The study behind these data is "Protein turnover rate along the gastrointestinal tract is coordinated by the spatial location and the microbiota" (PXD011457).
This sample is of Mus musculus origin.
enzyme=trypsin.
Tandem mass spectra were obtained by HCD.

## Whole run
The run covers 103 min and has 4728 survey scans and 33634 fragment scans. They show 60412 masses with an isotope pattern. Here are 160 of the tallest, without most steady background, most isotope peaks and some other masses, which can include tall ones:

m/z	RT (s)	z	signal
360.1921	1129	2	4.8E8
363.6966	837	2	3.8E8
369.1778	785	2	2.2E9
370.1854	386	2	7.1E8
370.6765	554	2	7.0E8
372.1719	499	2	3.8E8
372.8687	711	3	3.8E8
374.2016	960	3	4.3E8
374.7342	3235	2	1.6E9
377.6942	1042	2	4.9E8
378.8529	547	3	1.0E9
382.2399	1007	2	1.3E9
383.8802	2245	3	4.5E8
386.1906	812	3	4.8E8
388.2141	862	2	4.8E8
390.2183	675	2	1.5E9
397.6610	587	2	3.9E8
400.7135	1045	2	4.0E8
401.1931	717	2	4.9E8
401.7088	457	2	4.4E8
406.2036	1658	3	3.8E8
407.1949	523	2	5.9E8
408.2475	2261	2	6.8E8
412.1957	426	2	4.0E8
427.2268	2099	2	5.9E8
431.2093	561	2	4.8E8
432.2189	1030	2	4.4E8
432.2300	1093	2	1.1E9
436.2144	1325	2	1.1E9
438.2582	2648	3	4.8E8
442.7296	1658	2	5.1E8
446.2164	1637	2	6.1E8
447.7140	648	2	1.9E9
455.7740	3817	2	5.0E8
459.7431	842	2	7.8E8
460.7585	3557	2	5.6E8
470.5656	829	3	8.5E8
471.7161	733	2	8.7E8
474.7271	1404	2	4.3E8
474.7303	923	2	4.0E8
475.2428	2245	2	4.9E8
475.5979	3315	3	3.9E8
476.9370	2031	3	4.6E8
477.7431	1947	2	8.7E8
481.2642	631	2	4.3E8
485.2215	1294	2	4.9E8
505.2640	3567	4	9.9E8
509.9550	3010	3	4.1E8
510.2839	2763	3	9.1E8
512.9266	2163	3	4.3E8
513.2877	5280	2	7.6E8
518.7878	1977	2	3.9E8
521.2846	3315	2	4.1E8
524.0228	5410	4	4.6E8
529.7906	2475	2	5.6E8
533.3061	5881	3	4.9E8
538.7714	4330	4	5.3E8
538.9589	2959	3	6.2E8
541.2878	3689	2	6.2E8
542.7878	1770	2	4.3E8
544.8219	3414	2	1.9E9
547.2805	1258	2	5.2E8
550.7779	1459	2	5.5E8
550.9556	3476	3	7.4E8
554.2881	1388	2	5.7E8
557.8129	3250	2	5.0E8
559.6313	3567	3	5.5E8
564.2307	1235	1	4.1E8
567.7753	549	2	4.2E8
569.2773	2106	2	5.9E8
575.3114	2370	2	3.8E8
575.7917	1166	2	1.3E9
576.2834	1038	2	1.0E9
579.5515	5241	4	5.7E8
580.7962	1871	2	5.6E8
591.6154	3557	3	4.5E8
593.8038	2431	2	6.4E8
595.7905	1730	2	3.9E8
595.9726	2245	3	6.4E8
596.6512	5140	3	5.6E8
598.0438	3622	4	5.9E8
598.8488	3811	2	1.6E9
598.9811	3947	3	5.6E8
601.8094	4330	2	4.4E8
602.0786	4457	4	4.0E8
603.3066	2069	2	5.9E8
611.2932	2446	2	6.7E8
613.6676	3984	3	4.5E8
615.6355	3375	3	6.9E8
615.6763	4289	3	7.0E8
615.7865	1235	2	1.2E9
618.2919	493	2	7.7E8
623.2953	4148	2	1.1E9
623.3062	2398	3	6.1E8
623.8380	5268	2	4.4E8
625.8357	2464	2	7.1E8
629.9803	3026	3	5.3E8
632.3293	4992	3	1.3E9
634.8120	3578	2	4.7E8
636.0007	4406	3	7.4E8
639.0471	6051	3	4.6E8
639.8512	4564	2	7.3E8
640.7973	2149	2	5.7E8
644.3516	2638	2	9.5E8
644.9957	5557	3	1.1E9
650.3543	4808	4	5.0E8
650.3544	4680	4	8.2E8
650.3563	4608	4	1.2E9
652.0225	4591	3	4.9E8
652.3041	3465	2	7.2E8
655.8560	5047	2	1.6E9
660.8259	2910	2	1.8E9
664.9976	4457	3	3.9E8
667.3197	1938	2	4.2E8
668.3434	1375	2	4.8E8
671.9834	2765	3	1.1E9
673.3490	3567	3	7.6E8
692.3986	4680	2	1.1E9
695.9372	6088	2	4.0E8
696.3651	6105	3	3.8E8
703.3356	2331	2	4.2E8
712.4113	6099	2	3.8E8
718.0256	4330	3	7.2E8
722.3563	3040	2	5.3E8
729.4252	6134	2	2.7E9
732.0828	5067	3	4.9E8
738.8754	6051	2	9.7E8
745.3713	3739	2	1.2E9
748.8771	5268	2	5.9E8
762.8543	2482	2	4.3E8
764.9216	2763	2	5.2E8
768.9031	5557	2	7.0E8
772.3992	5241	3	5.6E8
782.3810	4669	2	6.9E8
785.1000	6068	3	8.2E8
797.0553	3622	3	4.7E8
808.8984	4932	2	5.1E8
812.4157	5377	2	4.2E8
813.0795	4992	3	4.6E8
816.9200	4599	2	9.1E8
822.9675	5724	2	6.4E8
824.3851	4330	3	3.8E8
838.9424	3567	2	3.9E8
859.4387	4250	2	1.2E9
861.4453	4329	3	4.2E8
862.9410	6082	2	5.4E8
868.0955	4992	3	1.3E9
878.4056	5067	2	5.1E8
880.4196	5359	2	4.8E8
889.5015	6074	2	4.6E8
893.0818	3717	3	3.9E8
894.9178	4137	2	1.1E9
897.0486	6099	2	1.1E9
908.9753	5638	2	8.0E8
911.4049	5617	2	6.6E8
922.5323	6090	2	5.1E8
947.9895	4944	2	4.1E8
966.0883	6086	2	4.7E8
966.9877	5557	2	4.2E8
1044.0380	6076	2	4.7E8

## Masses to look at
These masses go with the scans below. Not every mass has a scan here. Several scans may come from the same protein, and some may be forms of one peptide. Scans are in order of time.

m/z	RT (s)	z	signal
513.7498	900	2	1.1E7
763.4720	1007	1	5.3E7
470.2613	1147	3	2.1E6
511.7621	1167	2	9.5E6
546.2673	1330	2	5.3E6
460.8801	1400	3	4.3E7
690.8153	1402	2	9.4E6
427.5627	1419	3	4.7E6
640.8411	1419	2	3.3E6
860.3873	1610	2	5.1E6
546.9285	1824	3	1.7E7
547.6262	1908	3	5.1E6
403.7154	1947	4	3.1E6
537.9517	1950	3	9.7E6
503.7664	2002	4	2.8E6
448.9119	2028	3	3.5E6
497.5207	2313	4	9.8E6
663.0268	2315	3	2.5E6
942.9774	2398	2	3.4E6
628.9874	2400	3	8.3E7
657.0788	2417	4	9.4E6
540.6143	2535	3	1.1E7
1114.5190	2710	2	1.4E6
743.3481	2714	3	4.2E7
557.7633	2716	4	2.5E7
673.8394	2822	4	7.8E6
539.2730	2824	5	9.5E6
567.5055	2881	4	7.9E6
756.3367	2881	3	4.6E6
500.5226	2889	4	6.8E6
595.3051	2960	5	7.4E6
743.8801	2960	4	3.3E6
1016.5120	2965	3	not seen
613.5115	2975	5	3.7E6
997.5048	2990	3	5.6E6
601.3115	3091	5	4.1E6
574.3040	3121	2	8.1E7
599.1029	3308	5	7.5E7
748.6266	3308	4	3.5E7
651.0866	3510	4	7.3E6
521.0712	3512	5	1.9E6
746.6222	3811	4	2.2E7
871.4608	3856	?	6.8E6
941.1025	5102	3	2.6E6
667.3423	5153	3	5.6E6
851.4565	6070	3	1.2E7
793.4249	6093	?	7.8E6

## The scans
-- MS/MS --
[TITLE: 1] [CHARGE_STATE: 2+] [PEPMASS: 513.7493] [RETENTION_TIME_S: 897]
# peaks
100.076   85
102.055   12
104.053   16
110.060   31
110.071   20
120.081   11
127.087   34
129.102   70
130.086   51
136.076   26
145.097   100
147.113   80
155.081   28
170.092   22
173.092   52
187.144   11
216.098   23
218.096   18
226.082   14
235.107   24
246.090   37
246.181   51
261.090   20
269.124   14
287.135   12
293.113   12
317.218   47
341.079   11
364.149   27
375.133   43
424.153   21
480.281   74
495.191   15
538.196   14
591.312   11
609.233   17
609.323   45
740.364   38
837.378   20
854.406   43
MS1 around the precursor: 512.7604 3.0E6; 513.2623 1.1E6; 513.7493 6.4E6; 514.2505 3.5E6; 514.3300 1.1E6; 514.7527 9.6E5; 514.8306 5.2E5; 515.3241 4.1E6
Interpreted peaks:
y_1	147.113
y_2	246.181
y_3	317.218
y_4	480.281
y_5	609.323
y_6	740.364
y_7	854.406
b_2	173.092
b_3	287.135
y_1-H2O	129.102
y_1-NH3	130.086
y_5-H2O	591.312
y_7-NH3	837.378
b_2-H2O	155.081
b_3-H2O	269.124
a_2	145.097
int(TN)	216.098
int(NM-CO)	218.096
int(YA)	235.107
int(NM)	246.090
int(ME)	261.090
int(EY)	293.113
int(EYA)	364.149
int(NME)	375.133
int(MEY)	424.153
int(MEYA)	495.191
int(NMEY)	538.196
Imm-E	102.055
Imm-M	104.053
Imm-Y	136.076
Suggested sequence: ATNMEYAVK [0.99]

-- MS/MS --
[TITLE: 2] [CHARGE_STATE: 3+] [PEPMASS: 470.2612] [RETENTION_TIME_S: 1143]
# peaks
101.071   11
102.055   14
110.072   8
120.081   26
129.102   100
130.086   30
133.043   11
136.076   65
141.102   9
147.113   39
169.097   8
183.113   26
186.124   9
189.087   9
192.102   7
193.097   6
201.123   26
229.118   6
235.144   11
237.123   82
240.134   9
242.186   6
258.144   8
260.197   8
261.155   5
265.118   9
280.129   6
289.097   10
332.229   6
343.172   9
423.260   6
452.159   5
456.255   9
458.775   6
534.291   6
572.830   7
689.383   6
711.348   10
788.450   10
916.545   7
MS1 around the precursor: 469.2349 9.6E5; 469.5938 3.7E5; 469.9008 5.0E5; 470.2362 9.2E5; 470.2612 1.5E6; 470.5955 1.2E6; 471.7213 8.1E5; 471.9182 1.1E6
Interpreted peaks:
y_1	147.113
y_2	332.229
y_5	689.383
y_6	788.450
y_7	916.545
y_7++	458.775
y_9++	572.830
b_2	265.118
y_1-H2O	129.102
y_1-NH3	130.086
a_2	237.123
int(VE-CO)	201.123
int(VE)	229.118
int(EK-H2O)	240.134
int(EK)	258.144
Imm-E	102.055
Imm-Y	136.076
Suggested sequence: TYVEKVDELK(+57.02)K [0.70]

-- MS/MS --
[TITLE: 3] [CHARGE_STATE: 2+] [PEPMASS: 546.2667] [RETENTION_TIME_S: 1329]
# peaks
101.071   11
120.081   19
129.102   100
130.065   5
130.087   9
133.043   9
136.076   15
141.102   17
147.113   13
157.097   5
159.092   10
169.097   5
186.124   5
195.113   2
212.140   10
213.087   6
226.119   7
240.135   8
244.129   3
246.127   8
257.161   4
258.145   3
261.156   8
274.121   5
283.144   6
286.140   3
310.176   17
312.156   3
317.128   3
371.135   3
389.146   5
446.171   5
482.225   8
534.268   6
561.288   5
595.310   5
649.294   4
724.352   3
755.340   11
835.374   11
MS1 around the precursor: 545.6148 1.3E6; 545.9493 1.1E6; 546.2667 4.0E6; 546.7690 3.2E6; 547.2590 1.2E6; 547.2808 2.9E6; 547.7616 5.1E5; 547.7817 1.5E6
Interpreted peaks:
y_1	147.113
y_2	261.156
y_4	534.268
y_5	649.294
y_6	835.374
b_2	257.161
y_1-H2O	129.102
y_1-NH3	130.087
y_2-NH3	244.129
b_2-NH3	240.135
a_1	101.071
int(WDS-H2O)	371.135
int(WDS)	389.146
Imm-W	159.092
Suggested sequence: (+57.02)-AKWDSWNK [0.60] or AK(+57.02)WDSWNK [0.10]

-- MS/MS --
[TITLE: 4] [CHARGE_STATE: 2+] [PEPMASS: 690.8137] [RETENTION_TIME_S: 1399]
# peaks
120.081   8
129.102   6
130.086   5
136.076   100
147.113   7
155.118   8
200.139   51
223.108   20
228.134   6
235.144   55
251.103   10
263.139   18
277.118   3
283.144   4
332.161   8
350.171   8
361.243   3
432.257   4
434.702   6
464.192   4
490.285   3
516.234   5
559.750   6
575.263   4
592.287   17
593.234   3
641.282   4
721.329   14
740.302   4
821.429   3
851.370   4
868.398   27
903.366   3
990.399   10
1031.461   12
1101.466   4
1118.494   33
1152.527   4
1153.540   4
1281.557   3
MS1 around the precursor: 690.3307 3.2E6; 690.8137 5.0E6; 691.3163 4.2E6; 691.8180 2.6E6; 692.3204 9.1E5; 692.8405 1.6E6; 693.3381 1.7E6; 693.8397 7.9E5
Interpreted peaks:
y_1	147.113
y_3	432.257
y_4	592.287
y_5	721.329
y_6	868.398
y_6++	434.702
y_7	1031.461
y_7++	516.234
y_8	1118.494
y_8++	559.750
y_9	1281.557
y_9++	641.282
b_2	263.139
b_3	350.171
y_1-H2O	129.102
y_1-NH3	130.086
y_4-NH3	575.263
y_6-NH3	851.370
y_8-NH3	1101.466
b_3-H2O	332.161
a_2	235.144
int(YS-CO)	223.108
int(YS)	251.103
int(FE)	277.118
Imm-F	120.081
Imm-Y	136.076
Suggested sequence: VYSYFEC(+57.02)REK [0.99]

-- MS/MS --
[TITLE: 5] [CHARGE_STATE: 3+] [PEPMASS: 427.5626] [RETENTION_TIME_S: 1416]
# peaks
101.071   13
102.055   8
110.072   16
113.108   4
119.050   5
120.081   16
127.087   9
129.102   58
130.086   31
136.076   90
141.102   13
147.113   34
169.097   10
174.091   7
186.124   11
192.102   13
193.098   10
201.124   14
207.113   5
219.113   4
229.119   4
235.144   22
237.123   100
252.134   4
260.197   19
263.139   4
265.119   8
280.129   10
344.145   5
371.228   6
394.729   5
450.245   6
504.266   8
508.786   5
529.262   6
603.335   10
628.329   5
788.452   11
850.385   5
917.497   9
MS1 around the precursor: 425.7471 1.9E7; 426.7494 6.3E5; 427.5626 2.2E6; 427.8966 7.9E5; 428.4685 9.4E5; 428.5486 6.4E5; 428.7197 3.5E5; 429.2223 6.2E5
Interpreted peaks:
y_1	147.113
y_2	260.197
y_4	504.266
y_5	603.335
y_6	788.452
y_6++	394.729
y_7	917.497
y_8++	508.786
b_2	265.119
y_1-H2O	129.102
y_1-NH3	130.086
y_3-H2O	371.228
y_7-H2O++	450.245
a_2	237.123
int(VE-CO)	201.124
int(VE)	229.119
int(YV-CO)	235.144
int(YV)	263.139
int(VDE)	344.145
int(EK(+57.02)VD)	529.262
Imm-E	102.055
Imm-Y	136.076
Suggested sequence: TYVEK(+57.02)VDELK [0.75]

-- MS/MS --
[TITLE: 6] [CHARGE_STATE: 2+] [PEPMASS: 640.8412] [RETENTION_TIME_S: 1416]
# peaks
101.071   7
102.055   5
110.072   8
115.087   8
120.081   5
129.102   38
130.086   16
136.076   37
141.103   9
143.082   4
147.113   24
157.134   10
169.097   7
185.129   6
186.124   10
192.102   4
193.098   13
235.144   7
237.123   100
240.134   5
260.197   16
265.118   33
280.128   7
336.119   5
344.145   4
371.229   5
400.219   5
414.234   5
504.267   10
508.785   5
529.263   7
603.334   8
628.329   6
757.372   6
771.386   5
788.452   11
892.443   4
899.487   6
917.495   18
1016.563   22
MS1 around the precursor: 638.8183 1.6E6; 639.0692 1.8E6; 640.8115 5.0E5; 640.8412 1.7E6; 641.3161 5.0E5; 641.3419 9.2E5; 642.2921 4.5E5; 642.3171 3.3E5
Interpreted peaks:
y_1	147.113
y_2	260.197
y_4	504.267
y_5	603.334
y_6	788.452
y_7	917.495
y_8	1016.563
y_8++	508.785
b_2	265.118
b_7	892.443
y_1-H2O	129.102
y_1-NH3	130.086
y_3-H2O	371.229
y_7-H2O	899.487
a_2	237.123
int(VDE)	344.145
int(K(+57.02)VD)	400.219
int(VEK(+57.02))	414.234
int(EK(+57.02)VD)	529.263
Imm-E	102.055
Imm-Y	136.076
Suggested sequence: TYVEK(+57.02)VDELK [0.90]

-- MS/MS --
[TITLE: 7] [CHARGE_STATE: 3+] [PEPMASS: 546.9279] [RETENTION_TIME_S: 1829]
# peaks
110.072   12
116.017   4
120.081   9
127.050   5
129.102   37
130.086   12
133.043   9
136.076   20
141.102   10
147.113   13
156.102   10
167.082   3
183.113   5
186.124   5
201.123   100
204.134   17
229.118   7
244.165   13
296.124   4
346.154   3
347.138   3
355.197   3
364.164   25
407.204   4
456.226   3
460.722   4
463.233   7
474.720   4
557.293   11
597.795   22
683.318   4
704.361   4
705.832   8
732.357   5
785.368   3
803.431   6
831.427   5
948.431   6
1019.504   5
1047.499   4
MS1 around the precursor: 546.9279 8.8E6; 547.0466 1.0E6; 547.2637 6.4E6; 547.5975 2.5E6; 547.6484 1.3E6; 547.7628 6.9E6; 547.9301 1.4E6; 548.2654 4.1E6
Interpreted peaks:
y_1	147.113
y_2	204.134
y_3	364.164
y_4	463.233
y_6	683.318
y_10++	597.795
y_12++	705.832
b_2	229.118
y_1-H2O	129.102
y_1-NH3	130.086
y_2-H2O	186.124
y_3-H2O	346.154
y_3-NH3	347.138
a_2	201.123
Imm-H	110.072
Imm-F	120.081
Imm-C(cam)	133.043
Imm-Y	136.076
Suggested sequence: DITDHRAFGYVC(+57.02)GK [0.99]

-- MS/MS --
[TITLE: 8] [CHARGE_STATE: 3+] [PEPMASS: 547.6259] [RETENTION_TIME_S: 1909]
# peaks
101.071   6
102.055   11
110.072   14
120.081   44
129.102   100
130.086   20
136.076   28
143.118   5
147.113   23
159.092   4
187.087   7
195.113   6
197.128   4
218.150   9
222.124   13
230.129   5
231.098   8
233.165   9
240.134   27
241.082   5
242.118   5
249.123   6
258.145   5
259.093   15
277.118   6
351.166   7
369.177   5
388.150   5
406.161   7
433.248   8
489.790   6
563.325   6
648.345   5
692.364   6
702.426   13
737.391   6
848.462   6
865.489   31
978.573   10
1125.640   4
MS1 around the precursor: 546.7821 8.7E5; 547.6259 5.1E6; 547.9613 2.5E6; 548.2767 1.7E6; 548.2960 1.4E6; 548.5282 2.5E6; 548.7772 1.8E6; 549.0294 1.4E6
Interpreted peaks:
y_1	147.113
y_2	218.150
y_6	702.426
y_7	865.489
y_7++	433.248
y_8	978.573
y_8++	489.790
y_9	1125.640
y_9++	563.325
y_11++	692.364
b_2	258.145
y_1-H2O	129.102
y_1-NH3	130.086
y_7-NH3	848.462
b_2-H2O	240.134
b_3-H2O	369.177
a_1	102.055
int(EE-CO)	231.098
int(EE-H2O)	241.082
int(EF-CO)	249.123
int(EE)	259.093
int(EF)	277.118
int(EEF-H2O)	388.150
int(EEF)	406.161
Imm-Q	101.071
Imm-F	120.081
Imm-Y	136.076
Suggested sequence: EKEEFIYSRLQAK [0.99]

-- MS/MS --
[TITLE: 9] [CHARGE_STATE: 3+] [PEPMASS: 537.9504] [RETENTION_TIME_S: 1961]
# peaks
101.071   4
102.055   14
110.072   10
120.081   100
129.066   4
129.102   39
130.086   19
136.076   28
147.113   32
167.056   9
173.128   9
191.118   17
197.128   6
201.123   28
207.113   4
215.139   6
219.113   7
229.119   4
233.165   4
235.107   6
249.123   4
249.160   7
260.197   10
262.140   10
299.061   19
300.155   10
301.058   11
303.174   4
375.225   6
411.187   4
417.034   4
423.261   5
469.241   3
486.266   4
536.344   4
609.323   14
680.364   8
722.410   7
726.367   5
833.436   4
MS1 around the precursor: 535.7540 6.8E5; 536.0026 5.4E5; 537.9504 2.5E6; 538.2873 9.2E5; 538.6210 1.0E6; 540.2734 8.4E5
Interpreted peaks:
y_1	147.113
y_2	260.197
y_3	423.261
y_4	536.344
y_6	722.410
b_2++	129.102
b_4	486.266
y_1-NH3	130.086
y_7-NH3	833.436
b_4-NH3	469.241
int(GEL)	300.155
Imm-Q	101.071
Imm-E	102.055
Imm-F	120.081
Imm-Y	136.076
Suggested sequence: KKNDFEQGELYLK [0.99]

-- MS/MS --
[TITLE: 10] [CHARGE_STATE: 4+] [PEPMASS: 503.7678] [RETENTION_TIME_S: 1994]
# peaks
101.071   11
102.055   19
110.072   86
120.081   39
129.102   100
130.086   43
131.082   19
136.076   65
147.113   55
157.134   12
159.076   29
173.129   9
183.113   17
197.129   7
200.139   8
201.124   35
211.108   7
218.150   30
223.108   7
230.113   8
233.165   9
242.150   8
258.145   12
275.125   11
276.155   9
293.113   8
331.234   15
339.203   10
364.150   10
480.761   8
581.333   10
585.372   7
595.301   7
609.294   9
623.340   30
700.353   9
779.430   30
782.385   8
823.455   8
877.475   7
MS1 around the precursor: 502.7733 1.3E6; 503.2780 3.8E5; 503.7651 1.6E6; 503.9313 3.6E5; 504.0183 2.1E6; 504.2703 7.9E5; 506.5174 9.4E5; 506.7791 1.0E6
Interpreted peaks:
y_1	147.113
y_2	218.150
y_3	331.234
y_5	581.333
y_7	823.455
y_8++	480.761
b_2	159.076
b_3	230.113
b_11++	595.301
y_1-H2O	129.102
y_1-NH3	130.086
y_2-H2O	200.139
y_2-NH3	201.124
a_2	131.082
int(LQ)	242.150
int(HH)	275.125
Imm-Q	101.071
Imm-E	102.055
Imm-H	110.072
Imm-Y	136.076
Suggested sequence: TGALQHHHAVHEISYIAK [0.90]

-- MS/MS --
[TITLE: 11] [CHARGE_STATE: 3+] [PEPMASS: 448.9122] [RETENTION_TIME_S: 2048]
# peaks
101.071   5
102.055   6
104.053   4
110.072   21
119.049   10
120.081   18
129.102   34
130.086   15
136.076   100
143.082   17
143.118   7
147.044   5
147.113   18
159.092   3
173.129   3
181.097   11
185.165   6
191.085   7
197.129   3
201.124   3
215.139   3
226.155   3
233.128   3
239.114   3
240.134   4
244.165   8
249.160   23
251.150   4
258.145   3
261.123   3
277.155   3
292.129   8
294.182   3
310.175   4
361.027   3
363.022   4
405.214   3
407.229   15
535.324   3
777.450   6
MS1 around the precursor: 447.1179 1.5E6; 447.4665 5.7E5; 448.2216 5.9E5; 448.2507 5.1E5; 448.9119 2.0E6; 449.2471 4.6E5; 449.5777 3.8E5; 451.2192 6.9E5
Interpreted peaks:
y_1	147.113
y_2	310.175
y_3	407.229
y_4	535.324
y_6	777.450
b_2	277.155
y_1-H2O	129.102
y_1-NH3	130.086
a_2	249.160
int(KP)	226.155
int(PY-CO)	233.128
int(EK-H2O)	240.134
int(EK)	258.145
int(PY)	261.123
int(YQ)	292.129
int(LYQ)	405.214
Imm-Q	101.071
Imm-E	102.055
Imm-Y	136.076
Suggested sequence: YLYQIEKPYK [0.99]

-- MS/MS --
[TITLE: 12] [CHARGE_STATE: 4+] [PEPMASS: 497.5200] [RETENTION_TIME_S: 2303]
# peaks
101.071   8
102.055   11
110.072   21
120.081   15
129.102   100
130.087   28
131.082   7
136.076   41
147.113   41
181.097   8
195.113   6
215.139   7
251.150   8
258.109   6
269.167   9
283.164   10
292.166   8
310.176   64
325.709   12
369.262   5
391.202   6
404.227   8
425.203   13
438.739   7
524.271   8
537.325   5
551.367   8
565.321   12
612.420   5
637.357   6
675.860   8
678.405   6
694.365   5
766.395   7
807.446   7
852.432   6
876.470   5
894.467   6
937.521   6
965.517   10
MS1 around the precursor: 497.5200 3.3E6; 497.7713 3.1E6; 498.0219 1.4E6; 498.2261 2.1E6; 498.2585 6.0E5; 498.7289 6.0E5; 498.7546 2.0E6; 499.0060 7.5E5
Interpreted peaks:
y_1	147.113
y_2	310.176
y_3	425.203
y_4	524.271
y_5	637.357
y_6	766.395
b_2	251.150
b_5	565.321
b_5++	283.164
b_6	678.405
b_7	807.446
b_7++	404.227
b_9	965.517
b_12++	675.860
y_1-H2O	129.102
y_1-NH3	130.087
y_2-H2O	292.166
b_8-H2O	876.470
b_8-H2O++	438.739
a_5	537.325
a_9	937.521
int(QE)	258.109
Imm-Q	101.071
Imm-E	102.055
Imm-H	110.072
Imm-Y	136.076
Suggested sequence: LHRASLESAKQELVDYK [0.99]

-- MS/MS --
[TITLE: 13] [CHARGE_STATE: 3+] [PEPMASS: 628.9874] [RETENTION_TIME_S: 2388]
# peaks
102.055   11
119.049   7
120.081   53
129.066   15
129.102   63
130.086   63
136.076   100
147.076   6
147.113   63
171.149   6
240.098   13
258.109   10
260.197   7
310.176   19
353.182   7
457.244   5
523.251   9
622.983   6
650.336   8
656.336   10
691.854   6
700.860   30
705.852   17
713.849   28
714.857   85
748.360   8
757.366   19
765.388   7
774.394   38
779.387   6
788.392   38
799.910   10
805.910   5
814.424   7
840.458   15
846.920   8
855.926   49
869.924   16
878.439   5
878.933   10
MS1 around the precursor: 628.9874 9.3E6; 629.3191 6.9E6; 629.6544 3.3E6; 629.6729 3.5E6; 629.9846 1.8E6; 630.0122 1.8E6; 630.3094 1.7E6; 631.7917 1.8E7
Interpreted peaks:
y_1	147.113
y_2	310.176
y_3	457.244
y_8++	523.251
y_13++	814.424
b_2	258.109
b_7	840.458
b_11++	650.336
b_12++	714.857
b_13++	788.392
b_14++	869.924
y_1-H2O	129.102
y_1-NH3	130.086
y_2-NH3++	147.076
y_11-NH3++	713.849
y_13-NH3++	805.910
b_2-H2O	240.098
b_3-H2O	353.182
b_12-H2O++	705.852
b_13-H2O++	779.387
a_1	102.055
precursor-H2O+++	622.983
Imm-F	120.081
Imm-Y	136.076
Suggested sequence: EQLARLEERSSEFYK [0.99]

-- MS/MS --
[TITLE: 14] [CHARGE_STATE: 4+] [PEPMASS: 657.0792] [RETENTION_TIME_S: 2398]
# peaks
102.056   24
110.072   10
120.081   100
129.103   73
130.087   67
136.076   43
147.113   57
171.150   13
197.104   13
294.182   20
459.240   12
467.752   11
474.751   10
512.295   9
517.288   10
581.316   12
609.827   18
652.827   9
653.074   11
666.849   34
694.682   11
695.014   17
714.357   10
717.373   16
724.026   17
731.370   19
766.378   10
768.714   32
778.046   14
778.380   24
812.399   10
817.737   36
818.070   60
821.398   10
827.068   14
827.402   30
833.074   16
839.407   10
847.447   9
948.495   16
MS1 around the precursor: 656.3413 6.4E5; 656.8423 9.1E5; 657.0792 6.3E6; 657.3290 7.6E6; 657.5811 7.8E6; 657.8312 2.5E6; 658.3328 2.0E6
Interpreted peaks: none
Suggested sequence: unknown

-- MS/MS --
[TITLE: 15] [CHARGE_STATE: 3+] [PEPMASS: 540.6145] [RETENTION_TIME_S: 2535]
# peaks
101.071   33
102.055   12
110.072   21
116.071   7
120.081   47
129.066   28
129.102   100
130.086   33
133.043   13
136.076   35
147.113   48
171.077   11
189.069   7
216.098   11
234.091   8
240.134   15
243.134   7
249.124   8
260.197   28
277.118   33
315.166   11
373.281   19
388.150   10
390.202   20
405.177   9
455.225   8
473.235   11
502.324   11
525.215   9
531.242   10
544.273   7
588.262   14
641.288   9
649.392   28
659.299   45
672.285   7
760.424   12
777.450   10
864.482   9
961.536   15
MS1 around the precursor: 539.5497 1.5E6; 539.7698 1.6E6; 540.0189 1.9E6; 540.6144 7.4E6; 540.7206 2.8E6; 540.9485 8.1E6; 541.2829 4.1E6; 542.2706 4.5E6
Interpreted peaks:
y_1	147.113
y_2	260.197
y_3	373.281
y_4	502.324
y_5	649.392
y_6	777.450
y_7	864.482
y_8	961.536
b_2	129.066
b_3	216.098
b_5	473.235
b_6	544.273
b_7	659.299
y_1-H2O	129.102
y_1-NH3	130.086
y_6-NH3	760.424
b_5-H2O	455.225
b_7-H2O	641.288
a_2	101.071
int(EL)	243.134
int(FE-CO)	249.124
int(FE)	277.118
int(KAD)	315.166
int(FEL)	390.202
int(QFE)	405.177
Imm-E	102.055
Imm-F	120.081
Suggested sequence: AGSEKADPSQFELLK [0.99]

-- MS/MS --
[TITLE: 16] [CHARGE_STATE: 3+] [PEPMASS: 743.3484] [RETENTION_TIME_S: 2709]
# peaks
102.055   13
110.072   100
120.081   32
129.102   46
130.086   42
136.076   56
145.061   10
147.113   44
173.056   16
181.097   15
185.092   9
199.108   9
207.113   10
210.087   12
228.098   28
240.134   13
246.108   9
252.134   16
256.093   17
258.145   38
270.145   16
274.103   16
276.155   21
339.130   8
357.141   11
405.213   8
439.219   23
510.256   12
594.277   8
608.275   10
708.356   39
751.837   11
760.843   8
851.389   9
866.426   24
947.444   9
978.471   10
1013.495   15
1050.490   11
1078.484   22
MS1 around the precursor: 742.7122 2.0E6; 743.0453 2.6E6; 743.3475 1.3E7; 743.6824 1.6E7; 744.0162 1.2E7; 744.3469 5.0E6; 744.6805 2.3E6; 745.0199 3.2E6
Interpreted peaks:
y_1	147.113
y_2	276.155
y_3	439.219
y_4	510.256
y_6	708.356
y_8	866.426
y_9	1013.495
b_2	173.056
b_3	274.103
b_9	947.444
b_10	1078.484
b_11++	608.275
b_14++	760.843
y_1-H2O	129.102
y_1-NH3	130.086
y_2-H2O	258.145
y_5-NH3	594.277
b_3-H2O	256.093
b_4-H2O	357.141
b_14-H2O++	751.837
b_16-NH3++	851.389
a_2	145.061
a_3	246.108
a_10	1050.490
int(TP-H2O)	181.097
int(TP)	199.108
int(PTA-H2O)	252.134
int(PTA)	270.145
Imm-E	102.055
Imm-H	110.072
Imm-F	120.081
Imm-Y	136.076
Suggested sequence: DGTTDVTRTMHFGTPTAYEK [0.99]

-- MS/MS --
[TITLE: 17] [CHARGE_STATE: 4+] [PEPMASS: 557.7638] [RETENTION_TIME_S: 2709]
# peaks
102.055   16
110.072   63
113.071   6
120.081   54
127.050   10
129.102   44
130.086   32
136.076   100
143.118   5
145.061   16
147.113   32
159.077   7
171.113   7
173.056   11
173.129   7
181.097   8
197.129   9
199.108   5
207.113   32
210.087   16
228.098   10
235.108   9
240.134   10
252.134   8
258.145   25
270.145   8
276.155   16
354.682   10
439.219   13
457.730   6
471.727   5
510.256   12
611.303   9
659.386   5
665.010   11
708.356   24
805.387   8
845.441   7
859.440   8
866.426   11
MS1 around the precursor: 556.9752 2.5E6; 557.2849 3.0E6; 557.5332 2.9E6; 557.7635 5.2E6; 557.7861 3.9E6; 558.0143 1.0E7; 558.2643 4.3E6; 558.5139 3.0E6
The same neutral mass as scan 16, at another charge and at about the same time. The peaks in common include that scan's b_2, y_1, y_2, y_3, y_4, y_6 and y_8.
Interpreted peaks:
y_1	147.113
y_2	276.155
y_3	439.219
y_4	510.256
y_5	611.303
y_6	708.356
y_6++	354.682
y_8	866.426
b_2	173.056
y_1-H2O	129.102
y_1-NH3	130.086
y_2-H2O	258.145
a_2	145.061
int(GT)	159.077
int(TP-CO)	171.113
int(TP-H2O)	181.097
int(TP)	199.108
int(AY-CO)	207.113
int(AY)	235.108
int(PTA-H2O)	252.134
int(PTA)	270.145
Imm-E	102.055
Imm-H	110.072
Imm-F	120.081
Imm-Y	136.076
Suggested sequence: DGTTDVTRTMHFGTPTAYEK [0.90]

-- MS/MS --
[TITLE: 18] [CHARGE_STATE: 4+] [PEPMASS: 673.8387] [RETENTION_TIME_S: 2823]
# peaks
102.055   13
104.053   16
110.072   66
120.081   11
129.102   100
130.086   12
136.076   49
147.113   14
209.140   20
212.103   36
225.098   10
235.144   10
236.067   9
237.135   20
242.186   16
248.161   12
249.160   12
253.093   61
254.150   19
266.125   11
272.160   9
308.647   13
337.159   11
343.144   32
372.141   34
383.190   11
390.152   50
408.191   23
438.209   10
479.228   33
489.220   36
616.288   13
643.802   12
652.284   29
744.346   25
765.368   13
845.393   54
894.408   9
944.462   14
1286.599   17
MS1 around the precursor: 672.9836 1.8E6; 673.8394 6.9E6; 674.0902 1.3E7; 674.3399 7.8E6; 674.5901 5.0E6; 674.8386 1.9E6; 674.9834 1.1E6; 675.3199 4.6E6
Interpreted peaks:
y_1	147.113
y_2	248.161
y_3	408.191
y_4	479.228
y_5	616.288
y_5++	308.647
y_6++	337.159
y_7	744.346
y_8	845.393
y_9	944.462
y_12	1286.599
y_12++	643.802
b_2	253.093
b_3	390.152
b_4	489.220
b_5	652.284
b_6	765.368
b_6++	383.190
b_7	894.408
y_1-H2O	129.102
y_1-NH3	130.086
b_3-H2O	372.141
a_2	225.098
int(HV-CO)	209.140
int(PN)	212.103
int(HV)	237.135
int(LK)	242.186
int(GTL-H2O)	254.150
int(AGH)	266.125
int(GTL)	272.160
int(PNM)	343.144
Imm-E	102.055
Imm-M	104.053
Imm-H	110.072
Imm-Y	136.076
Suggested sequence: DHHVYLEGTLLKPNMVTAGHAC(+57.02)TK [0.99]

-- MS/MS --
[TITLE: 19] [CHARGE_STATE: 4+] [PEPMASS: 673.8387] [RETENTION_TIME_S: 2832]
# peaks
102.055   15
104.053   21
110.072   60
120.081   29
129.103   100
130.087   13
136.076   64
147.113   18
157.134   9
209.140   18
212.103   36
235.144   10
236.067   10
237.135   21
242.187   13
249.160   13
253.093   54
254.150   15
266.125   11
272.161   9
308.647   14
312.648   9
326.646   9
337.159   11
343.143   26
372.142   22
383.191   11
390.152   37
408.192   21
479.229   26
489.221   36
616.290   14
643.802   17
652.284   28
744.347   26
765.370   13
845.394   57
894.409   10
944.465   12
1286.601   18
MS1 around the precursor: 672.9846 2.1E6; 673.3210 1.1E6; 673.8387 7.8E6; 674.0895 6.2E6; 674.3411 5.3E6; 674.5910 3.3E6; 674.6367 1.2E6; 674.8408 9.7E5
The same precursor as scan 18 and at about the same time. The peaks in common include scan 18's y_5, y_5++, y_6++, y_7, y_8, y_9, y_12 and y_12++.
Interpreted peaks:
y_1	147.113
y_3	408.192
y_4	479.229
y_5	616.290
y_5++	308.647
y_6++	337.159
y_7	744.347
y_8	845.394
y_9	944.465
y_12	1286.601
y_12++	643.802
b_2	253.093
b_3	390.152
b_4	489.221
b_5	652.284
b_5++	326.646
b_6	765.370
b_6++	383.191
b_7	894.409
y_1-H2O	129.103
y_1-NH3	130.087
b_3-H2O	372.142
int(HV-CO)	209.140
int(PN)	212.103
int(HV)	237.135
int(LK)	242.187
int(GTL-H2O)	254.150
int(AGH)	266.125
int(GTL)	272.161
int(PNM)	343.143
Imm-E	102.055
Imm-M	104.053
Imm-H	110.072
Imm-Y	136.076
Suggested sequence: DHHVYLEGTLLKPNMVTAGHAC(+57.02)TK [0.99]

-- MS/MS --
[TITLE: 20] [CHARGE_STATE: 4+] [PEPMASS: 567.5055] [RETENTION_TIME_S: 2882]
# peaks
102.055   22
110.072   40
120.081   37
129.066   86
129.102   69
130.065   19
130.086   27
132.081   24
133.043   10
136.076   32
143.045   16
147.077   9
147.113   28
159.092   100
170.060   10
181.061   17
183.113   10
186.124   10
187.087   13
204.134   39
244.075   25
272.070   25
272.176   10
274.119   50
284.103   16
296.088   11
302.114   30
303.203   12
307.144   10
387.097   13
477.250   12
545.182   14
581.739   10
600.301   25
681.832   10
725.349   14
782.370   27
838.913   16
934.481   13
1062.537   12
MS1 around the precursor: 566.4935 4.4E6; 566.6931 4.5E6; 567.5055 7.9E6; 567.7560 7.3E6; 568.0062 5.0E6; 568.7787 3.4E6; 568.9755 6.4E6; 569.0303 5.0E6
Interpreted peaks:
y_1	147.113
y_2	204.134
y_3	303.203
y_8	934.481
y_9	1062.537
y_10++	600.301
y_11++	681.832
y_12++	725.349
y_13++	782.370
y_14++	838.913
y_1-H2O	129.102
y_1-NH3	130.086
y_2-H2O	186.124
b_2-H2O	272.070
b_3-H2O	387.097
a_1	102.055
int(DW-CO)	274.119
int(DW)	302.114
Imm-H	110.072
Imm-C(cam)	133.043
Imm-Y	136.076
Imm-W	159.092
Suggested sequence: EC(+57.02)DWLNSYHQTC(+57.02)RDVVGK [0.99]

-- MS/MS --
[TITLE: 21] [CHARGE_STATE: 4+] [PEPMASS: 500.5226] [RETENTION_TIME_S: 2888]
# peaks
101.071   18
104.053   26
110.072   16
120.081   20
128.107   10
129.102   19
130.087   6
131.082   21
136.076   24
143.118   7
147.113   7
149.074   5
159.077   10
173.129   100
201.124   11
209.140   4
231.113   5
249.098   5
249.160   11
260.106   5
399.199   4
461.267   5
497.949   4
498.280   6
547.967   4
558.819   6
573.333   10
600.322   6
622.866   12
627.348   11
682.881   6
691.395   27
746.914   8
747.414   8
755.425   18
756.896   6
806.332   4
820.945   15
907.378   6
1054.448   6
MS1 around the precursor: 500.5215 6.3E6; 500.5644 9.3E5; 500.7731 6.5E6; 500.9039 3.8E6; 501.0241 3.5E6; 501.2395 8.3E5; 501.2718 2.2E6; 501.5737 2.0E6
Interpreted peaks:
y_1	147.113
y_9++	573.333
y_10++	622.866
y_11++	691.395
y_11+++	461.267
y_12++	755.425
y_13++	820.945
y_15+++	600.322
b_2	201.124
y_1-H2O	129.102
y_1-NH3	130.087
y_11-NH3++	682.881
y_12-NH3++	746.914
a_2	173.129
int(SA-CO)	131.082
int(SA)	159.077
int(MQ)	260.106
Imm-Q	101.071
Imm-M	104.053
Imm-H	110.072
y_12-NH3++ M+1	747.414
Suggested sequence: TVSAMQHVLQRTIRC(+57.02)AK [0.90]
Likely interfering peptide: LYAVFTDYEHDK, 3+, precursor 500.91. Ions: y_3 399.199, y_6 806.332, y_7 907.378, y_8 1054.448

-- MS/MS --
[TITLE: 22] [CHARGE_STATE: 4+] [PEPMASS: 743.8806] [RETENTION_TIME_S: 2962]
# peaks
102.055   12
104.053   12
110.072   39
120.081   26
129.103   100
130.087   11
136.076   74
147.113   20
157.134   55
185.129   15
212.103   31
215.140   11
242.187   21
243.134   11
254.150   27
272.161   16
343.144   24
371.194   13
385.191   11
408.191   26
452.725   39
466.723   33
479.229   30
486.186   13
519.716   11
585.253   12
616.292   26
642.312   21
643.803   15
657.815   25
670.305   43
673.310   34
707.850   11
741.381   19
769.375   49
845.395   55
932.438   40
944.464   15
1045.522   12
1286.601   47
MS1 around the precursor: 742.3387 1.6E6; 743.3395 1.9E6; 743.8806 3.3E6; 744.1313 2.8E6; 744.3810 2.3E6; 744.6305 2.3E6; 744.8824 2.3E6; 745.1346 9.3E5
Against scan 18, this peptide measures about 280.17 Da heavier. Shared peaks include that scan's y_1, y_3, y_4, y_5, y_8, y_9, y_12 and y_12++. Shifted by that mass: scan 18's b_3 to 670.305 (b_6 here), b_4 to 769.375 (b_7 here), b_5 to 932.438 (b_8 here), b_6 to 1045.522 (b_9 here).
Interpreted peaks:
y_1	147.113
y_3	408.191
y_4	479.229
y_5	616.292
y_6	673.310
y_8	845.395
y_9	944.464
y_12	1286.601
y_12++	643.803
y_13++	707.850
b_2	185.129
b_6	670.305
b_7	769.375
b_7++	385.191
b_8	932.438
b_8++	466.723
b_9	1045.522
y_1-H2O	129.103
y_1-NH3	130.087
b_12-H2O++	657.815
a_2	157.134
a_6	642.312
a_7	741.381
int(PN)	212.103
int(TL)	215.140
int(LK)	242.187
int(LE)	243.134
int(GTL-H2O)	254.150
int(GTL)	272.161
int(PNM)	343.144
int(ND(-18.01)HH)	486.186
Imm-E	102.055
Imm-M	104.053
Imm-H	110.072
Imm-Y	136.076
Suggested sequence: ALND(-18.01)HHVYLEGTLLKPNMVTAGHAC(+57.02)TK [0.85]

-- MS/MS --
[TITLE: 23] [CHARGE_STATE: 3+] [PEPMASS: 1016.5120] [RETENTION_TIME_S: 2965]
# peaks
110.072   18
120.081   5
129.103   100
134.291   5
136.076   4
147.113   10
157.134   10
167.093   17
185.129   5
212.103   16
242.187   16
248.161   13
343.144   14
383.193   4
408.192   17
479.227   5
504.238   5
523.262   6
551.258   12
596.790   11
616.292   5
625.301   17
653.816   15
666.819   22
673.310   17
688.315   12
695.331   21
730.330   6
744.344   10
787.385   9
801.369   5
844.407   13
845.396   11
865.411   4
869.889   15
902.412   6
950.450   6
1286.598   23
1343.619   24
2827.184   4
Interpreted peaks: none
Suggested sequence: no confident match

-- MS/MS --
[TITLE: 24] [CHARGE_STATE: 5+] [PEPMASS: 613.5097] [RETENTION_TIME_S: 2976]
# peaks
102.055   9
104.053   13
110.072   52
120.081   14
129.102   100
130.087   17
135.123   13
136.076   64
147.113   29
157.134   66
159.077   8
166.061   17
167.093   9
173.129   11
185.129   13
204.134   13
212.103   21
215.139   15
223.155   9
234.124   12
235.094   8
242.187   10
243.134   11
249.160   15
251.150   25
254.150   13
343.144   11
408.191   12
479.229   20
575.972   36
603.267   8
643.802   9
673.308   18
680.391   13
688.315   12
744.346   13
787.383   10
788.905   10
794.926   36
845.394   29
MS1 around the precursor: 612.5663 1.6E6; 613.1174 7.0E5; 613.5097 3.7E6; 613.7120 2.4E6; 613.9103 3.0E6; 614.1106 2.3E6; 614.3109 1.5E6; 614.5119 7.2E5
Interpreted peaks: none
Suggested sequence: unidentified

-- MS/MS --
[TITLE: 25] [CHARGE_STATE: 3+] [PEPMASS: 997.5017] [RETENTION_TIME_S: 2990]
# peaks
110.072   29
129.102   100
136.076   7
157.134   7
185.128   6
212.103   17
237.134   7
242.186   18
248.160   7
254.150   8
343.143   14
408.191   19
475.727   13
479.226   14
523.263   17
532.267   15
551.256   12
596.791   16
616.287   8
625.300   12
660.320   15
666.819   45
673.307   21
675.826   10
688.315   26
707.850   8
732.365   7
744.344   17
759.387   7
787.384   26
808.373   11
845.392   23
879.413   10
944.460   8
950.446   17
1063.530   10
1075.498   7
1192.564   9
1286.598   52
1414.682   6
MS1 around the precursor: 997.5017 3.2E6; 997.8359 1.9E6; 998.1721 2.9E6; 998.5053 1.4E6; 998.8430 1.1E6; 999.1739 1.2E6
Against scan 22, this peptide measures about 17.99 Da heavier. The peaks in common include scan 22's y_3, y_4, y_5, y_6, y_8, y_9, y_12 and y_13++. Shifted by that mass, divided by the ion's charge: that scan's b_8 to 950.446, b_8++ to 475.727, b_9 to 1063.530.
Interpreted peaks:
y_2	248.160
y_3	408.191
y_4	479.226
y_5	616.287
y_6	673.307
y_7	744.344
y_8	845.392
y_9	944.460
y_10	1075.498
y_12	1286.598
y_13	1414.682
y_13++	707.850
b_2	185.128
b_5	551.256
b_6	688.315
b_7	787.384
b_8	950.446
b_8++	475.727
b_9	1063.530
b_9++	532.267
b_10	1192.564
b_10++	596.791
b_11++	625.300
b_12++	675.826
b_13++	732.365
y_1-H2O	129.102
b_9-H2O++	523.263
b_12-H2O++	666.819
a_2	157.134
a_6	660.320
a_7	759.387
int(PN)	212.103
int(HV)	237.134
int(LK)	242.186
int(PNM)	343.143
Imm-H	110.072
Imm-Y	136.076
Suggested sequence: ALNDHHVYLEGTLLKPNMVTAGHAC(+57.02)TK [0.99]

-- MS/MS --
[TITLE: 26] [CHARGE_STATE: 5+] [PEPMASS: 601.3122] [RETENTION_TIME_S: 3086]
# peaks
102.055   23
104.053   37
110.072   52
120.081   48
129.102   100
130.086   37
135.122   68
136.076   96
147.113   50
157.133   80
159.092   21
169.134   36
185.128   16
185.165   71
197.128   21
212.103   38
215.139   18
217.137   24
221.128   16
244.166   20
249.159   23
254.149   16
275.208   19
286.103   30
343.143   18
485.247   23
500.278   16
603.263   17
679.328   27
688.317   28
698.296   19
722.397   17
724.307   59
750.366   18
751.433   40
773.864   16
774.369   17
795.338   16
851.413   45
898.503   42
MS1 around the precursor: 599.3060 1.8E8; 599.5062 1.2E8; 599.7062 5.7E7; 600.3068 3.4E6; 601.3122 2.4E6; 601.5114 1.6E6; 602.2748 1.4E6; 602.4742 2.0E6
Interpreted peaks:
y_4	485.247
y_6	679.328
y_7	750.366
y_8	851.413
b_2	185.128
b_6	688.317
y_1-H2O	135.122
a_2	157.133
int(PNM)	343.143
Imm-E	102.055
Imm-M	104.053
Imm-H	110.072
Imm-Y	136.076
Suggested sequence: ALNDHHVYLEGTLLK(+6.02)PNMVTAGHAC(+57.02)TK(+6.02) [0.60]

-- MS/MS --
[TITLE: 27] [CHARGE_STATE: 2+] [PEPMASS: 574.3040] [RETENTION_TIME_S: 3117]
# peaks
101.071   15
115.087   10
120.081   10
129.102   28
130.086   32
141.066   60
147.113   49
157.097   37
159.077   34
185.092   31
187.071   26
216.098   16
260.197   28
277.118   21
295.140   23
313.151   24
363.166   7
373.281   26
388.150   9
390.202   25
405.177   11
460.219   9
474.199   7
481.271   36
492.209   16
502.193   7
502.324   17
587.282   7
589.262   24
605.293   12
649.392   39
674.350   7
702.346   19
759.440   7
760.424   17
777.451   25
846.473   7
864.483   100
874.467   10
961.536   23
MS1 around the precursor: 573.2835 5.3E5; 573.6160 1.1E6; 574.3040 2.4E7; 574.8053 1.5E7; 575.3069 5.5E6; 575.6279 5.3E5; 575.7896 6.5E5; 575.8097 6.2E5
Compared with scan 15, this peptide measures about 472.23 Da lighter. Recurring here: scan 15's y_1, y_2, y_3, y_4, y_5, y_6, y_7 and y_8. Moved by the same mass: scan 15's b_7 to 187.071 (b_2 here).
Interpreted peaks:
y_1	147.113
y_2	260.197
y_3	373.281
y_4	502.324
y_5	649.392
y_6	777.451
y_7	864.483
y_8	961.536
y_8++	481.271
b_2	187.071
y_1-H2O	129.102
y_1-NH3	130.086
y_6-H2O	759.440
y_6-NH3	760.424
y_7-H2O	846.473
a_2	159.077
int(PS-CO)	157.097
int(PS)	185.092
int(SQ)	216.098
int(FE)	277.118
int(PSQ-H2O)	295.140
int(PSQ)	313.151
int(SQF)	363.166
int(FEL)	390.202
int(QFE)	405.177
int(PSQF)	460.219
int(SQFE)	492.209
int(PSQFE)	589.262
int(PSQFEL)	702.346
Imm-Q	101.071
Imm-F	120.081
Suggested sequence: ADPSQFELLK [0.99]

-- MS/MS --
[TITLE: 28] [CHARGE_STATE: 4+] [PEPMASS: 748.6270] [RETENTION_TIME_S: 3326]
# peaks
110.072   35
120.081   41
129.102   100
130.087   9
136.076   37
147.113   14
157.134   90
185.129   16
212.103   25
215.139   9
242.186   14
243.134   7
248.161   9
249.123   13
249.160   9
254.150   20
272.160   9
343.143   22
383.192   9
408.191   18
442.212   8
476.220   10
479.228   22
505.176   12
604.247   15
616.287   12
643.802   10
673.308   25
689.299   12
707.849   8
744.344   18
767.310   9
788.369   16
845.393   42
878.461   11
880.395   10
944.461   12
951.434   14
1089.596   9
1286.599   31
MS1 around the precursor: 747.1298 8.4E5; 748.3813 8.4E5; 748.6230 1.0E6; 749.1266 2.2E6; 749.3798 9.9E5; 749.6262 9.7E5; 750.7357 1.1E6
Relative to scan 25, this peptide measures about 1.00 Da heavier. The peaks in common include scan 25's y_4, y_5, y_6, y_7, y_8, y_9, y_12 and y_13++. Shifted by that mass, divided by the ion's charge: scan 25's b_6 to 689.299, b_7 to 788.369, b_8 to 951.434, b_8++ to 476.220.
Interpreted peaks:
y_1	147.113
y_2	248.161
y_3	408.191
y_4	479.228
y_5	616.287
y_6	673.308
y_7	744.344
y_8	845.393
y_9	944.461
y_12	1286.599
y_12++	643.802
y_13++	707.849
b_2	185.129
b_6	689.299
b_7	788.369
b_8	951.434
b_8++	476.220
y_1-H2O	129.102
y_1-NH3	130.087
a_2	157.134
a_3	272.160
int(PN)	212.103
int(TL)	215.139
int(LK)	242.186
int(LE)	243.134
int(PNM)	343.143
int(PNMV)	442.212
int(N(+0.98)DHH)	505.176
Imm-H	110.072
Imm-Y	136.076
Suggested sequence: ALN(+0.98)DHHVYLEGTLLKPNMVTAGHAC(+57.02)TK [0.90]

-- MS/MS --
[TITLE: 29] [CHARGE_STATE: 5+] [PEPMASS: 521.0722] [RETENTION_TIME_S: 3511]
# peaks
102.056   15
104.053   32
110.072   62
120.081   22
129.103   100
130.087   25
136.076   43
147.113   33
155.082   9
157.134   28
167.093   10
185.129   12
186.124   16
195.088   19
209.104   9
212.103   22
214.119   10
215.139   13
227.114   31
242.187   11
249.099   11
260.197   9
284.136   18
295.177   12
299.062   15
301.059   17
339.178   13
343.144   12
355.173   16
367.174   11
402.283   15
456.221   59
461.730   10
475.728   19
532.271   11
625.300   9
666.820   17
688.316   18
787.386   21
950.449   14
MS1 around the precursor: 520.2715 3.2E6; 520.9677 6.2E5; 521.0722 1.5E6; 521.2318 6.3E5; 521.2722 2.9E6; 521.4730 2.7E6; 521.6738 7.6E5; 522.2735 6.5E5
Compared with scan 25, the neutral mass is about 389.16 Da lighter. Shared peaks include that scan's b_2, b_6, b_7, b_8, b_8++, b_9++ and b_11++.
Interpreted peaks:
y_2	227.114
y_3	284.136
y_4	355.173
y_5	456.221
b_2	185.129
b_6	688.316
b_7	787.386
b_8	950.449
b_8++	475.728
b_9++	532.271
b_11++	625.300
y_2-H2O	209.104
b_12-H2O++	666.820
a_2	157.134
int(GH-CO)	167.093
int(GH)	195.088
int(PN)	212.103
int(TL)	215.139
int(LK)	242.187
int(PNM)	343.144
int(TAGH)	367.174
Imm-E	102.056
Imm-M	104.053
Imm-H	110.072
Imm-Y	136.076
Suggested sequence: ALNDHHVYLEGTLLKPNMVTAGHA [0.90]

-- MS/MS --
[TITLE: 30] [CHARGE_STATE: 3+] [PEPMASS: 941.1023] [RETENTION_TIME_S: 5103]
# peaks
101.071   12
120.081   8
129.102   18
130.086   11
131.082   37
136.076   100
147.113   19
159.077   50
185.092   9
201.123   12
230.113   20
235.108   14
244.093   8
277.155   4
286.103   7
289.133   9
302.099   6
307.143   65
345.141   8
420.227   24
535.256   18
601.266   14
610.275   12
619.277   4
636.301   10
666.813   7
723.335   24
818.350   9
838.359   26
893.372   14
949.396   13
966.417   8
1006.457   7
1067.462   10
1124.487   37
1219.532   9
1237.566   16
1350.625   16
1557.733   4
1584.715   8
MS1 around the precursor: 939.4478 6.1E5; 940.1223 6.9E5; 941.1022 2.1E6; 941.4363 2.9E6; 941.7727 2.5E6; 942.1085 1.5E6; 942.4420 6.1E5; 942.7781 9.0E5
Interpreted peaks:
y_1	147.113
y_2	307.143
y_3	420.227
y_4	535.256
y_5	636.301
y_6	723.335
y_7	838.359
y_8	966.417
y_9	1067.462
y_10	1124.487
b_2	159.077
b_3	230.113
b_4	345.141
b_8	893.372
b_9	1006.457
b_12++	619.277
b_13	1350.625
b_15	1584.715
y_1-H2O	129.102
y_1-NH3	130.086
y_2-H2O	289.133
y_8-NH3	949.396
b_12-H2O	1219.532
b_12-H2O++	610.275
b_13-H2O++	666.813
a_2	131.082
int(SL)	201.123
int(YA)	235.108
int(QD)	244.093
int(LY)	277.155
int(ADD)	302.099
Imm-Q	101.071
Imm-Y	136.076
Suggested sequence: SAADDYNRIGSSLYALGTQDSTDIC(+57.02)K [0.99]

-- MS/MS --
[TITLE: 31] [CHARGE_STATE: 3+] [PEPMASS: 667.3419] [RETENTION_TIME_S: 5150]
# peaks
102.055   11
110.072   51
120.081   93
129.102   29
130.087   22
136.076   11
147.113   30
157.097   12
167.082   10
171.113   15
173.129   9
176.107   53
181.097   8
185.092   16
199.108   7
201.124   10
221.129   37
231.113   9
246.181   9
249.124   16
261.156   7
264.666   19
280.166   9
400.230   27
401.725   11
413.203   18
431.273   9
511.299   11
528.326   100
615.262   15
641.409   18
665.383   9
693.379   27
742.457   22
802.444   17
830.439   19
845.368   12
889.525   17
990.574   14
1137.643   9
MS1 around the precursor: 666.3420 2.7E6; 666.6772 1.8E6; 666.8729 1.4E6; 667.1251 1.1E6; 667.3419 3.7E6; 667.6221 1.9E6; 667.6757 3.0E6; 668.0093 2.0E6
Interpreted peaks:
y_1	147.113
y_4	431.273
y_5	528.326
y_5++	264.666
y_6	641.409
y_7	742.457
y_8	889.525
y_9	990.574
y_10	1137.643
b_2	249.124
y_1-H2O	129.102
y_1-NH3	130.087
y_5-NH3	511.299
b_2-H2O	231.113
b_8-H2O	845.368
a_2	221.129
int(PS-CO)	157.097
int(PS-H2O)	167.082
int(TP-CO)	171.113
int(SL-CO)	173.129
int(TP-H2O)	181.097
int(PS)	185.092
int(TP)	199.108
int(SL)	201.124
int(PSLD)	413.203
int(PSLDSD)	615.262
Imm-F	120.081
Suggested sequence: FTPSLDSDFTFTLPAGRK [0.99]

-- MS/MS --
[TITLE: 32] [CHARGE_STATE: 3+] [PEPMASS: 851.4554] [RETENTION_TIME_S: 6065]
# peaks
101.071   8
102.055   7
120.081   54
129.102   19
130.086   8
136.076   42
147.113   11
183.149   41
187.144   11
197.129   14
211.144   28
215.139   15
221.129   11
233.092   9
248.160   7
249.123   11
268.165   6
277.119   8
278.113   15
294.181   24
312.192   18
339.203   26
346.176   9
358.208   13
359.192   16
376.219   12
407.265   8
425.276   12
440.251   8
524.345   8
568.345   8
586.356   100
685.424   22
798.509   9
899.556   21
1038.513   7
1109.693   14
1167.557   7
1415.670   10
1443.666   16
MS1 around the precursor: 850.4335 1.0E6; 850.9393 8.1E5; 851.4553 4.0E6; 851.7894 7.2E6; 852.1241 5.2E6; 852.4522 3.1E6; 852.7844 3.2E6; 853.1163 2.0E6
Interpreted peaks:
y_1	147.113
y_2	248.160
y_3	376.219
y_5	586.356
y_6	685.424
y_7	798.509
y_8	899.556
y_10	1109.693
b_2	278.113
b_10	1167.557
b_12	1443.666
y_1-H2O	129.102
y_1-NH3	130.086
y_3-H2O	358.208
y_3-NH3	359.192
y_5-H2O	568.345
a_12	1415.670
int(PL-CO)	183.149
int(LT-CO)	187.144
int(VP)	197.129
int(PL)	211.144
int(LT)	215.139
int(TF-CO)	221.129
int(TF)	249.123
int(FE)	277.119
int(PLT-H2O)	294.181
int(PLT)	312.192
int(PIQ)	339.203
int(PLTL)	425.276
int(PIQT)	440.251
int(PLTLV)	524.345
Imm-Q	101.071
Imm-E	102.055
Imm-F	120.081
Imm-Y	136.076
Suggested sequence: YNFNNRGSLTFEPLTLVPIQTK [0.90]

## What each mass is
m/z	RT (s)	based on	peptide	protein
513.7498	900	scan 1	ATNMEYAVK	Rps6ka1
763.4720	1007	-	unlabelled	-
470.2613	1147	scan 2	TYVEKVDELK(+57.02)K (uncertain)	Dbi, if the peptide is right
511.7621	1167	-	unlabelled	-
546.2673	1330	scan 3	(+57.02)-AKWDSWNK (uncertain)	Dbi, if the peptide is right
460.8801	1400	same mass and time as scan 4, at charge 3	VYSYFEC(+57.02)REK	Nampt
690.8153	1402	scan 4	VYSYFEC(+57.02)REK	Nampt
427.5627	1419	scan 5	TYVEK(+57.02)VDELK (uncertain)	Dbi, if the peptide is right
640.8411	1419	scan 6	TYVEK(+57.02)VDELK	Dbi
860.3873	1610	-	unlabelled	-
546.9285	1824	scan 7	DITDHRAFGYVC(+57.02)GK	Dab1
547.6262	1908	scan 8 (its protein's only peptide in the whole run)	EKEEFIYSRLQAK	Coa8 (rests on one peptide)
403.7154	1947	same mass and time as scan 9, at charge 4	KKNDFEQGELYLK	Lactb
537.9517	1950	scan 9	KKNDFEQGELYLK	Lactb
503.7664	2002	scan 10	TGALQHHHAVHEISYIAK	Dab1
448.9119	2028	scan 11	YLYQIEKPYK	Pik3c2a
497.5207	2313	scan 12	LHRASLESAKQELVDYK	Golga5
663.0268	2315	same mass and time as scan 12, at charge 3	LHRASLESAKQELVDYK	Golga5
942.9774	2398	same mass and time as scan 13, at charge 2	EQLARLEERSSEFYK	Chchd3
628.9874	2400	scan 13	EQLARLEERSSEFYK	Chchd3
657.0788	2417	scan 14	unlabelled	-
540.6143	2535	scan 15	AGSEKADPSQFELLK	Rps6ka1
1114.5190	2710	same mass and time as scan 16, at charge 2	DGTTDVTRTMHFGTPTAYEK	Xpnpep1
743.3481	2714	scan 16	DGTTDVTRTMHFGTPTAYEK	Xpnpep1
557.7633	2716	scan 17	DGTTDVTRTMHFGTPTAYEK	Xpnpep1
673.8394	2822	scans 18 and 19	DHHVYLEGTLLKPNMVTAGHAC(+57.02)TK	Aldob
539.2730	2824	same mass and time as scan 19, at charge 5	DHHVYLEGTLLKPNMVTAGHAC(+57.02)TK	Aldob
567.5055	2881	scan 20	EC(+57.02)DWLNSYHQTC(+57.02)RDVVGK	Xpnpep1
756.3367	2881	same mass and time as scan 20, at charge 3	EC(+57.02)DWLNSYHQTC(+57.02)RDVVGK	Xpnpep1
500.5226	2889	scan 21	TVSAMQHVLQRTIRC(+57.02)AK	Pdxk
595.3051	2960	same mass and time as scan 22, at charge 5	ALND(-18.01)HHVYLEGTLLKPNMVTAGHAC(+57.02)TK	Aldob
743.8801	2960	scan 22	ALND(-18.01)HHVYLEGTLLKPNMVTAGHAC(+57.02)TK	Aldob
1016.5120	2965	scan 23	unlabelled	-
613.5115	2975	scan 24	unlabelled	-
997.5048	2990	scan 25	ALNDHHVYLEGTLLKPNMVTAGHAC(+57.02)TK	Aldob
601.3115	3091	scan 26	ALNDHHVYLEGTLLK(+6.02)PNMVTAGHAC(+57.02)TK(+6.02) (uncertain)	Aldob, if the peptide is right
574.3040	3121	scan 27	ADPSQFELLK	Rps6ka1 (or a close relative)
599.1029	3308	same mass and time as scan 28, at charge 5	ALN(+0.98)DHHVYLEGTLLKPNMVTAGHAC(+57.02)TK	Aldob
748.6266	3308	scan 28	ALN(+0.98)DHHVYLEGTLLKPNMVTAGHAC(+57.02)TK	Aldob
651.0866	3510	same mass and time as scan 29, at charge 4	ALNDHHVYLEGTLLKPNMVTAGHA	Aldob
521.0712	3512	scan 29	ALNDHHVYLEGTLLKPNMVTAGHA	Aldob
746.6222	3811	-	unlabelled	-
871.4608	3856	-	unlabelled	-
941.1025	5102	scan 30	SAADDYNRIGSSLYALGTQDSTDIC(+57.02)K	Snx6
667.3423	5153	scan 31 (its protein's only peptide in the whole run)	FTPSLDSDFTFTLPAGRK	Tmed5 (rests on one peptide)
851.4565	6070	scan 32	YNFNNRGSLTFEPLTLVPIQTK	Xpnpep1
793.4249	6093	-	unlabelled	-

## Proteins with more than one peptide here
- Scans 1, 15 and 27: 3 peptides of Ribosomal protein S6 kinase alpha-1 (Rps6ka1, P18653). These scans cover residues 52-66 and 428-436 of its 724 residues. 1 of the peptides could also come from a close relative.
- Scans 7 and 10: 2 peptides of Disabled homolog 1 (Dab1, P97318). These scans cover residues 101-132 of its 588 residues.
- Scans 16, 17, 20 and 32: 3 peptides of Xaa-Pro aminopeptidase 1 (Xpnpep1, Q6P1B1). These scans cover residues 422-441, 549-570 and 581-598 of its 623 residues.
- Scans 18, 19, 22, 25, 28 and 29: 3 peptides of Fructose-bisphosphate aldolase B (Aldob, Q91Y97). These scans cover residues 216-242 of its 364 residues. Scan 26 may belong here too.